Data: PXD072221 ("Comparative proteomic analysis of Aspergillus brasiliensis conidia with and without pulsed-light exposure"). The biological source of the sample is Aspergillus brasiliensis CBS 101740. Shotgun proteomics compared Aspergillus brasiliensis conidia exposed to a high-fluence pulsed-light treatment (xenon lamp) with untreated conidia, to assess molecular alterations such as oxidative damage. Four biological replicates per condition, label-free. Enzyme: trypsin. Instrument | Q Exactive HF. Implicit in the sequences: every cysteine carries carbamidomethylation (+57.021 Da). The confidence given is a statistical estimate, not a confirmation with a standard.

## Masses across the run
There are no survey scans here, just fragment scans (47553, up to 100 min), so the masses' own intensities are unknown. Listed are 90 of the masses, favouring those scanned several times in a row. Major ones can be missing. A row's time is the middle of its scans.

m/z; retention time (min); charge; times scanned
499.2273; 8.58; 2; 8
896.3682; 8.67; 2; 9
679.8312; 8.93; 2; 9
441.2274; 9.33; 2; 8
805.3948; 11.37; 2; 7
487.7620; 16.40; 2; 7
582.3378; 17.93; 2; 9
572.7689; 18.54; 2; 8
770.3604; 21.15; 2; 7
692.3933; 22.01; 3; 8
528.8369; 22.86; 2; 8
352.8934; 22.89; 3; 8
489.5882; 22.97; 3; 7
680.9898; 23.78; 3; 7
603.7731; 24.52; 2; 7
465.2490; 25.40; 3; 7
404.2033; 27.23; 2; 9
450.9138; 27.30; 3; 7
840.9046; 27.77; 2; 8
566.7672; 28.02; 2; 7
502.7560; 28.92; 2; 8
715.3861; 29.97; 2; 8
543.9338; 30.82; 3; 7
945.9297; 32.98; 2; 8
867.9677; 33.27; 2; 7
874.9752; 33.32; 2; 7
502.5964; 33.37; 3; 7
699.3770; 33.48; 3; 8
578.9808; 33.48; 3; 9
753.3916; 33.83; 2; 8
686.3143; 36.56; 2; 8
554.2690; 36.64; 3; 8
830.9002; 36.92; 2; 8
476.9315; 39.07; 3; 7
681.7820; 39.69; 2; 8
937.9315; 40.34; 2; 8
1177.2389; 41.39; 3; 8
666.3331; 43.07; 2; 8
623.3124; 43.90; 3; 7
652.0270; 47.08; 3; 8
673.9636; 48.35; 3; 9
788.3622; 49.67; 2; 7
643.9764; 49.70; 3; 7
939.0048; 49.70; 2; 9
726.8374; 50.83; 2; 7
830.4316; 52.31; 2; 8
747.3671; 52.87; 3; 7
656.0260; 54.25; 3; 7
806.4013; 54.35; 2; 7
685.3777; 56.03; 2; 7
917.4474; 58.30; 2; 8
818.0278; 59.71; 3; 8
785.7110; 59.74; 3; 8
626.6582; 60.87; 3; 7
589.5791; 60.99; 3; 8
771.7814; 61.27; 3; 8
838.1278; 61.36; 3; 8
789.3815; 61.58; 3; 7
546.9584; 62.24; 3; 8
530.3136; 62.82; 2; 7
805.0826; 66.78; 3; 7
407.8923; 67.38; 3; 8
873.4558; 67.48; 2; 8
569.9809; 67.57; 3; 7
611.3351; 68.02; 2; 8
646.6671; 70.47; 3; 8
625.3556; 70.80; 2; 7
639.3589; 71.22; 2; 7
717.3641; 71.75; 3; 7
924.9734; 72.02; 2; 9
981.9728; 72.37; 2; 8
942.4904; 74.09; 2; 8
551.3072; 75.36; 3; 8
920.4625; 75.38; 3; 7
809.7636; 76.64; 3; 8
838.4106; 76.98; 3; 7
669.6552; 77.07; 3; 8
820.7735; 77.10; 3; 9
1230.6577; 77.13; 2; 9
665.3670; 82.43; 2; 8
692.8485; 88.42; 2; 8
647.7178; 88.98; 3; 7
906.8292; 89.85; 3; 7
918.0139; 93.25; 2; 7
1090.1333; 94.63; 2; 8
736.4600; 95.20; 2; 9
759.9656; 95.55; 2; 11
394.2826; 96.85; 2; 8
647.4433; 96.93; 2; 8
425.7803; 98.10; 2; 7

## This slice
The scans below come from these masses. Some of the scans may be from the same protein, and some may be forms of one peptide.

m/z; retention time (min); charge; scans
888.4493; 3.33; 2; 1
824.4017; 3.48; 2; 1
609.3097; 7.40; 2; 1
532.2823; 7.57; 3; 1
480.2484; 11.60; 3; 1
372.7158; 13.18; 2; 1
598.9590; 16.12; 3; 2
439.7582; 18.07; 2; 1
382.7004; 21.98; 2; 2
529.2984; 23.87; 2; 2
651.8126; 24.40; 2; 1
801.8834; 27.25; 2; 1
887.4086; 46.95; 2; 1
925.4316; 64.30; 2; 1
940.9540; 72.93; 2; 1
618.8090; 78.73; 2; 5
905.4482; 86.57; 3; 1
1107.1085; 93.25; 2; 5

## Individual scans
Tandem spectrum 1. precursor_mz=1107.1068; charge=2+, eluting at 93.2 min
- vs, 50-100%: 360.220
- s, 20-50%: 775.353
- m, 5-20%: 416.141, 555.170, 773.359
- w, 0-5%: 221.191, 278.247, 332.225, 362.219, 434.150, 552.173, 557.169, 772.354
Peak identities: no ion series assigned
ID: none found

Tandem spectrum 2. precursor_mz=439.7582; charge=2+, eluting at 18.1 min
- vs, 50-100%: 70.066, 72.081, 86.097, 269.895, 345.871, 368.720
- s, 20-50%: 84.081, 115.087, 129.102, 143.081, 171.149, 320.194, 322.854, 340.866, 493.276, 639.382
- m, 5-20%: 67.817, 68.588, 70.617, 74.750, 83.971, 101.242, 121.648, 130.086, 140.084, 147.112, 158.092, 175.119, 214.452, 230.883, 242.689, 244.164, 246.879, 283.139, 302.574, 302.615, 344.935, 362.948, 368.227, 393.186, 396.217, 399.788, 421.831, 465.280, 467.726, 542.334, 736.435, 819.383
Peak identities: [(147.11, "y1+"), (244.16, "y2+"), (542.33, "y5+"), (639.38, "y6+"), (320.19, "y6++"), (736.44, "y7+"), (368.72, "y7++"), (143.08, "b2+"), (129.10, "y1-H2O+"), (130.09, "y1-NH3+"), (115.09, "a2+"), (283.14, "internal PAN"), (493.28, "internal PPANL"), (70.07, "imm(P)"), (84.08, "imm(K-NH3)"), (86.10, "imm(L/I)")]
ID: AAPPANLPK [confident, 99%]

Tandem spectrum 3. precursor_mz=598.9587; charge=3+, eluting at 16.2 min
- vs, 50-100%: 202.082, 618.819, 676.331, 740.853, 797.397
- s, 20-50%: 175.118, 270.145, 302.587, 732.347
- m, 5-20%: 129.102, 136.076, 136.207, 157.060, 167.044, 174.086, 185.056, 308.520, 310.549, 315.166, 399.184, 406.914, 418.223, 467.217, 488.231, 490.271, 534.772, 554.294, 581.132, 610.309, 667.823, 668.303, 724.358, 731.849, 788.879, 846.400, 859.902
Peak identities: [(175.12, "y1+"), (724.36, "y5+"), (490.27, "y7++"), (554.29, "y8++"), (618.82, "y9++"), (676.33, "y10++"), (740.85, "y11++"), (797.40, "y12++"), (202.08, "b2+"), (315.17, "b3+"), (610.31, "y9-NH3++"), (667.82, "y10-NH3++"), (731.85, "y11-H2O++"), (732.35, "y11-NH3++"), (788.88, "y12-NH3++"), (185.06, "b2-NH3+"), (174.09, "a2+"), (136.08, "imm(Y)")]
ID: SNLEDEQVRKEYER [confident, 99%]

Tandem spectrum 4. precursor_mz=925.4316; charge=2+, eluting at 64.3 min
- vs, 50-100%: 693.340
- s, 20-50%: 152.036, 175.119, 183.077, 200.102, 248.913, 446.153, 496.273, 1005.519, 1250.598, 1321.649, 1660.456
Peak identities: [(175.12, "y1+"), (693.34, "y5+"), (1005.52, "y8+"), (200.10, "b2+"), (183.08, "b2-NH3+")]
ID: AQAEEAEDQAIGWFQR isolated at M+1 [fairly confident, 90%]

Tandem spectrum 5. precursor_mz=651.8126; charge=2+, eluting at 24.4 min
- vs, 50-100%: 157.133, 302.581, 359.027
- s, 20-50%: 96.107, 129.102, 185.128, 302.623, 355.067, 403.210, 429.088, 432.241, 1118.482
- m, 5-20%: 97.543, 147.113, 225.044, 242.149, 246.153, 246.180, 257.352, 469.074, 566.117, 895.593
Peak identities: [(147.11, "y1+"), (246.18, "y2+"), (432.24, "y4+"), (1118.48, "y11+"), (185.13, "b2+"), (242.15, "b3+"), (129.10, "y1-H2O+"), (157.13, "a2+")]
ID: ALGEGDNDVGEVK [fairly confident, 90%]

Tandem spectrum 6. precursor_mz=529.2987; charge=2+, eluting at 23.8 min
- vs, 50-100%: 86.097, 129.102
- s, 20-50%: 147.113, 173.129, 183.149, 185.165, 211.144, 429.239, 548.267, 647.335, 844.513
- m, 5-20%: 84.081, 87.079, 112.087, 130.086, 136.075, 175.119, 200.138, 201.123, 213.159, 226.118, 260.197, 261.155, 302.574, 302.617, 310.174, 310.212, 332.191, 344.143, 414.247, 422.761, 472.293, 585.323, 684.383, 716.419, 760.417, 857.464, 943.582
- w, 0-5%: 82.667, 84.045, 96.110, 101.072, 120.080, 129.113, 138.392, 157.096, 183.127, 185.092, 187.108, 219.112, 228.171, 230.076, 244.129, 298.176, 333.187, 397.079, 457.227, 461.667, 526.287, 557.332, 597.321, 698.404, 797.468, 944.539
Peak identities: [(147.11, "y1+"), (261.16, "y2+"), (332.19, "y3+"), (548.27, "y5+"), (647.34, "y6+"), (760.42, "y7+"), (857.46, "y8+"), (429.24, "y8++"), (201.12, "b2+"), (298.18, "b3+"), (129.10, "y1-H2O+"), (130.09, "y1-NH3+"), (244.13, "y2-NH3+"), (173.13, "a2+"), (157.10, "internal SP-CO"), (183.15, "internal PI-CO"), (185.09, "internal SP"), (187.11, "internal VS"), (211.14, "internal PI"), (310.21, "internal PIV"), (526.29, "internal PIVSE"), (597.32, "internal PIVSEA"), (84.05, "imm(E-H2O)"), (84.08, "imm(K-NH3)"), (86.10, "imm(L/I)")]
ID: ISPIVSEANK [confident, 99%]
Another precursor seems to contribute: IVKDEVILK, 2+, precursor 528.84. Ions: b2+ 213.16, y2+ 260.20, b5+ 585.32, y6+ 716.42, y7+ 844.51, y8+ 943.58

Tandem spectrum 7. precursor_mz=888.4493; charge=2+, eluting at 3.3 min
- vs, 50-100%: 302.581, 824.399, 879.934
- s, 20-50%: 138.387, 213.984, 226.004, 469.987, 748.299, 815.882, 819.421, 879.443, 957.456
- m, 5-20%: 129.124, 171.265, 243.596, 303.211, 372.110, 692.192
Peak identities: [(303.21, "y2+"), (819.42, "y8+"), (957.46, "b9+"), (879.44, "precursor-H2O++"), (879.93, "precursor-NH3++")]
ID: GSRPAHHVDASGSVDRK [tentative, 60%]; or something else [tentative, 40%]

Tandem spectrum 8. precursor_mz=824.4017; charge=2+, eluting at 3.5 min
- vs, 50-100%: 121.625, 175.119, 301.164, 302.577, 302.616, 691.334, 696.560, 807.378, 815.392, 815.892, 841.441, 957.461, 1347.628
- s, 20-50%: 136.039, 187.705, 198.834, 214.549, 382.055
Peak identities: [(175.12, "y1+"), (691.33, "y7+"), (1347.63, "y13+"), (301.16, "b3+"), (957.46, "b9+"), (815.39, "precursor-H2O++"), (815.89, "precursor-NH3++")]
ID: GSRPAHHVDASGSVDR [tentative, 60%]; or something else [tentative, 40%]

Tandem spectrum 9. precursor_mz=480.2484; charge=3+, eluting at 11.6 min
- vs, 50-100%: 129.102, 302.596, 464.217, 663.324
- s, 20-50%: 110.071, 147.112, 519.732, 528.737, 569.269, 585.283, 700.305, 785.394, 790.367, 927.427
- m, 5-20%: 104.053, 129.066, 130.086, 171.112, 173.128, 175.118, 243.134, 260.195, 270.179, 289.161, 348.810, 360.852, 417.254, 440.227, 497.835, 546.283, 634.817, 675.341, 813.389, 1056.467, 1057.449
Peak identities: [(175.12, "y1+"), (289.16, "y3+"), (417.25, "y4+"), (675.34, "y6+"), (790.37, "y7+"), (927.43, "y8+"), (464.22, "y8++"), (1056.47, "y9+"), (528.74, "y9++"), (585.28, "y10++"), (634.82, "y11++"), (663.32, "y12++"), (171.11, "b2+"), (270.18, "b3+"), (519.73, "y9-H2O++"), (243.13, "internal LE"), (110.07, "imm(H)")]
ID: IGVLEHDEEKGGR [confident, 99%]

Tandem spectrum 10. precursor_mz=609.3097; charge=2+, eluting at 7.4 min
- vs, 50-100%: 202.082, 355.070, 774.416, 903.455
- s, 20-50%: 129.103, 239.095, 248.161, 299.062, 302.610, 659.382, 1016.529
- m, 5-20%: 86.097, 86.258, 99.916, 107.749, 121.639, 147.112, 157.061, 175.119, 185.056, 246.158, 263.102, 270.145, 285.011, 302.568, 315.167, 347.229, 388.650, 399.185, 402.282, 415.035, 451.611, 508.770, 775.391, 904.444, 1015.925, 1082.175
Compared with scan 3, this peptide measures about 577.25 Da lighter. The peaks in common include that scan's b2+ and b3+. Shifted by that mass, divided by the ion's charge: scan 3's y5+ to 147.11 (y1+ here), y12++ to 508.77 (y8++ here).
Peak identities: [(147.11, "y1+"), (402.28, "y3+"), (659.38, "y5+"), (774.42, "y6+"), (903.46, "y7+"), (1016.53, "y8+"), (508.77, "y8++"), (202.08, "b2+"), (315.17, "b3+"), (129.10, "y1-H2O+"), (185.06, "b2-NH3+"), (86.10, "imm(L/I)")]
ID: SNLEDEQVRK [confident, 99%]

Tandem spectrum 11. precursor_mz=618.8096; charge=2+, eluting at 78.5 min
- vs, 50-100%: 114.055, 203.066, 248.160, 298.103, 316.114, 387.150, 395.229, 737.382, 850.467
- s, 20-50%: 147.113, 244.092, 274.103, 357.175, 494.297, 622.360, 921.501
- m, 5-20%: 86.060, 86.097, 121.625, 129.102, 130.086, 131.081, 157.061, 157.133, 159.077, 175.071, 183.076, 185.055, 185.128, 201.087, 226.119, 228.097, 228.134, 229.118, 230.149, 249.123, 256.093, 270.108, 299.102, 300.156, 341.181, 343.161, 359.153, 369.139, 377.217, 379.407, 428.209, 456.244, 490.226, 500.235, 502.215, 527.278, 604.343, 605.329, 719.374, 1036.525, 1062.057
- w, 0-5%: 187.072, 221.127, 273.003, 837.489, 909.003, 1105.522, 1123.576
Peak identities: [(147.11, "y1+"), (921.50, "y8+"), (1036.53, "y9+"), (201.09, "b2+"), (316.11, "b3+"), (129.10, "y1-H2O+"), (130.09, "y1-NH3+"), (183.08, "b2-H2O+"), (298.10, "b3-H2O+"), (86.10, "imm(L/I)")]
ID: AEDIDVVFNSK [fairly confident, 90%]

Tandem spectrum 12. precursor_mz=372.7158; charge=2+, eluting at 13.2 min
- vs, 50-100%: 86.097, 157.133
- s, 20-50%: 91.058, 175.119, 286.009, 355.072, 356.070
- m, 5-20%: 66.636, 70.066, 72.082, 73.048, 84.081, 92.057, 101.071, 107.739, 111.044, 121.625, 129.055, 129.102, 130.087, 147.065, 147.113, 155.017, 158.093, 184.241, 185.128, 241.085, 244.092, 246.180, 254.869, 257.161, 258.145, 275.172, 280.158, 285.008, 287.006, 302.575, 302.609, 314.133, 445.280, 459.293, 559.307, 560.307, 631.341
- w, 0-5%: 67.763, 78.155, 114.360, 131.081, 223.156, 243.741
Peak identities: [(147.11, "y1+"), (275.17, "y3+"), (560.31, "y6+"), (631.34, "y7+"), (185.13, "b2+"), (129.10, "y1-H2O+"), (130.09, "y1-NH3+"), (257.16, "y3-H2O+"), (258.15, "y3-NH3+"), (157.13, "a2+"), (70.07, "imm(P)"), (84.08, "imm(K-NH3)"), (86.10, "imm(L/I)")]
ID: LATSPGAK [tentative, 60%]; or something else [tentative, 40%]

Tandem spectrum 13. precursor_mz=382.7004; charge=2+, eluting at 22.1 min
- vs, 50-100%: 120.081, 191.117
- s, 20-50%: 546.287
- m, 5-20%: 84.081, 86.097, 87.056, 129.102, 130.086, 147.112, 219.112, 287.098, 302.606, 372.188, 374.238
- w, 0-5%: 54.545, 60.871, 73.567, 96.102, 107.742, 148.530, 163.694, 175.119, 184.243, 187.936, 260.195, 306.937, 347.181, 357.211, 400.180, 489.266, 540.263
Peak identities: [(147.11, "y1+"), (260.20, "y2+"), (374.24, "y3+"), (489.27, "y4+"), (546.29, "y5+"), (347.18, "y6++"), (219.11, "b2+"), (129.10, "y1-H2O+"), (130.09, "y1-NH3+"), (357.21, "y3-NH3+"), (191.12, "a2+"), (287.10, "internal GDN"), (400.18, "internal GDNL"), (84.08, "imm(K-NH3)"), (86.10, "imm(L/I)"), (87.06, "imm(N)"), (120.08, "imm(F)")]
ID: AFGDNLK [confident, 99%]

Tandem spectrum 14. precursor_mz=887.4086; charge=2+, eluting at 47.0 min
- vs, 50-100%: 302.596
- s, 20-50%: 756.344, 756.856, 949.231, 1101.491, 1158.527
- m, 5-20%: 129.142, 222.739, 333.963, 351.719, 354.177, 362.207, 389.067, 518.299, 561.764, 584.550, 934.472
Peak identities: [(362.21, "y4+"), (518.30, "y6+"), (1101.49, "y10+"), (1158.53, "y11+"), (756.34, "y15++"), (354.18, "internal PGAQ")]
ID: GGFPGAQGPYYCGVGTGK isolated at M+1 [fairly confident, 90%]

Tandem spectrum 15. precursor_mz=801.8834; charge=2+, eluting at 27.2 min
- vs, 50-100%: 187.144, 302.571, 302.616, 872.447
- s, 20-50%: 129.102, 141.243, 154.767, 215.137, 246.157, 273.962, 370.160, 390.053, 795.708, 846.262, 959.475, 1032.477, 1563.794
Peak identities: [(872.45, "y9+"), (959.48, "y10+"), (215.14, "b2+"), (129.10, "y1-H2O+"), (187.14, "a2+")]
ID: TLDGEQSPSDGLAQGK [tentative, 60%]; or something else [tentative, 40%]

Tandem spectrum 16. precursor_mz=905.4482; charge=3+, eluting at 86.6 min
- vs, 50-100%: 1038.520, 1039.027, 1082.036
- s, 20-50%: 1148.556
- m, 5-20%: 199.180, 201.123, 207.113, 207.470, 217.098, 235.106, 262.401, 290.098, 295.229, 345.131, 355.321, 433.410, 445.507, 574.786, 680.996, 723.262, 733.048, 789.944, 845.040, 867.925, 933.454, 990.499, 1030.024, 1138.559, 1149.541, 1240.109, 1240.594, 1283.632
Peak identities: [(574.79, "y9++"), (1148.56, "b12+"), (1138.56, "b21++")]
ID: VSFGVASNTADVDRFFDFATKTYR [tentative, 45%]; or something else [tentative, 55%]

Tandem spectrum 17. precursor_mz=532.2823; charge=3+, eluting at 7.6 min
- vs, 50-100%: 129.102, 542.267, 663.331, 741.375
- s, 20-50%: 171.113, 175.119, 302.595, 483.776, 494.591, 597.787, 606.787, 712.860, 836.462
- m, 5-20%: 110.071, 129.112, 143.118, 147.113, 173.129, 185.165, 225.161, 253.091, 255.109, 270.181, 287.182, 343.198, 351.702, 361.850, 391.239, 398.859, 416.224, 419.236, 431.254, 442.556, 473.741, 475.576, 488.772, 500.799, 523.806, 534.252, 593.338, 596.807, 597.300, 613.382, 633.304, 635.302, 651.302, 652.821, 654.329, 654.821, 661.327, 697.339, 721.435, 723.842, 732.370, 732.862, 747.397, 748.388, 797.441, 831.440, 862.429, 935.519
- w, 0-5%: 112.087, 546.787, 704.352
Compared with scan 9, the neutral mass is about 156.10 Da heavier. The peaks in common include scan 9's b2+, b3+ and y1+. Shifted by that mass, divided by the ion's charge: scan 9's y6+ to 831.44 (y7+ here), y8++ to 542.27 (y9++ here), y9++ to 606.79 (y10++ here), y10++ to 663.33 (y11++ here), y11++ to 712.86 (y12++ here).
Peak identities: [(175.12, "y1+"), (287.18, "y5++"), (351.70, "y6++"), (831.44, "y7+"), (416.22, "y7++"), (473.74, "y8++"), (542.27, "y9++"), (606.79, "y10++"), (663.33, "y11++"), (442.56, "y11+++"), (712.86, "y12++"), (475.58, "y12+++"), (741.38, "y13++"), (171.11, "b2+"), (270.18, "b3+"), (597.79, "y10-H2O++"), (654.33, "y11-H2O++"), (654.82, "y11-NH3++"), (704.35, "y12-NH3++"), (732.37, "y13-H2O++"), (732.86, "y13-NH3++"), (143.12, "a2+"), (253.09, "internal HD"), (110.07, "imm(H)"), (112.09, "imm(R-NH3)"), (129.11, "imm(R)")]
ID: IGVLEHDEEKGGRR [confident, 99%]
Another precursor seems to contribute: KVDKAYALR, 2+, precursor 532.31. Ions: b3+ 343.20, y5+ 593.34, y6+ 721.44, y7+ 836.46

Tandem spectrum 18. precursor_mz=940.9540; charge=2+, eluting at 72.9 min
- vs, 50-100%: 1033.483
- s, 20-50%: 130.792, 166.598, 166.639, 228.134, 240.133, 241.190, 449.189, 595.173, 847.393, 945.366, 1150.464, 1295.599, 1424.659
Peak identities: [(449.19, "y4+"), (847.39, "y8+"), (1033.48, "y9+"), (1295.60, "y11+"), (1424.66, "y12+"), (240.13, "b3-H2O+"), (228.13, "internal VQ")]
ID: GTVQAEYVWIDAVGGCR [fairly confident, 90%]

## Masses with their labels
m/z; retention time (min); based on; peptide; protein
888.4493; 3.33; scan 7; GSRPAHHVDASGSVDRK (uncertain); 40S ribosomal protein S19 (A0A1L9UFX8), if the peptide is right
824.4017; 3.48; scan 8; GSRPAHHVDASGSVDR (uncertain); 40S ribosomal protein S19 (A0A1L9UFX8), if the peptide is right
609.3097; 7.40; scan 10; SNLEDEQVRK; Dienelactone hydrolase domain-containing protein (A0A1L9UE08)
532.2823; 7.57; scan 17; IGVLEHDEEKGGRR; 40S ribosomal protein S19 (A0A1L9UFX8)
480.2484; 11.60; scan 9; IGVLEHDEEKGGR; 40S ribosomal protein S19 (A0A1L9UFX8)
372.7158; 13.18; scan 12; LATSPGAK (uncertain); Glutamine synthetase (A0A1L9USE1), if the peptide is right
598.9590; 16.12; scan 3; SNLEDEQVRKEYER; Dienelactone hydrolase domain-containing protein (A0A1L9UE08)
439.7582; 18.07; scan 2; AAPPANLPK; Dienelactone hydrolase domain-containing protein (A0A1L9UE08)
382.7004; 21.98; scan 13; AFGDNLK; Dienelactone hydrolase domain-containing protein (A0A1L9UE08)
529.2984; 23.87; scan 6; ISPIVSEANK; Dienelactone hydrolase domain-containing protein (A0A1L9UE08)
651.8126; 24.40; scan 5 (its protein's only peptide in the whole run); ALGEGDNDVGEVK; Dienelactone hydrolase domain-containing protein (A0A1L9UHM3) (rests on one peptide)
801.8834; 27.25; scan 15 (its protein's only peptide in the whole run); TLDGEQSPSDGLAQGK (uncertain); Mitochondrial import inner membrane translocase subunit TIM50 (A0A1L9UMI2), if the peptide is right (rests on one peptide)
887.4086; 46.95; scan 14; GGFPGAQGPYYCGVGTGK isolated at M+1; Glutamine synthetase (A0A1L9USE1)
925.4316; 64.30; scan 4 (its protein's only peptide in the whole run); AQAEEAEDQAIGWFQR isolated at M+1; Dienelactone hydrolase domain-containing protein (A0A1L9UHM3) (rests on one peptide)
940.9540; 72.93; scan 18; GTVQAEYVWIDAVGGCR; Glutamine synthetase (A0A1L9USE1)
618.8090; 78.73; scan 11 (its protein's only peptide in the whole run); AEDIDVVFNSK; Uncharacterized protein (A0A1L9UHD3) (rests on one peptide)
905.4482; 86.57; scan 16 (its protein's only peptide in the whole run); VSFGVASNTADVDRFFDFATKTYR (only a guess); Aminotransferase class V domain-containing protein (A0A1L9U8N1), if the peptide is right (rests on one peptide)
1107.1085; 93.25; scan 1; not assigned; -

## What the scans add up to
- Scans 2, 3, 6, 10 and 13: 5 peptides of Dienelactone hydrolase domain-containing protein (ASPBRDRAFT_45203, A0A1L9UE08). These scans cover residues 146-164, 235-241 and 261-274 of its 287 residues.
- Scans 4 and 5: 2 peptides of Dienelactone hydrolase domain-containing protein (ASPBRDRAFT_154184, A0A1L9UHM3). These scans cover residues 228-240 and 262-277 of its 284 residues.
- Scans 9 and 17: 2 peptides of 40S ribosomal protein S19 (ASPBRDRAFT_129408, A0A1L9UFX8). These scans cover residues 110-123 of its 147 residues. Scans 7 and 8 may belong here too.
- Scans 14 and 18: 2 peptides of Glutamine synthetase (ASPBRDRAFT_52692, A0A1L9USE1). These scans cover residues 789-805 and 916-933 of its 1123 residues. Scan 12 may belong here too.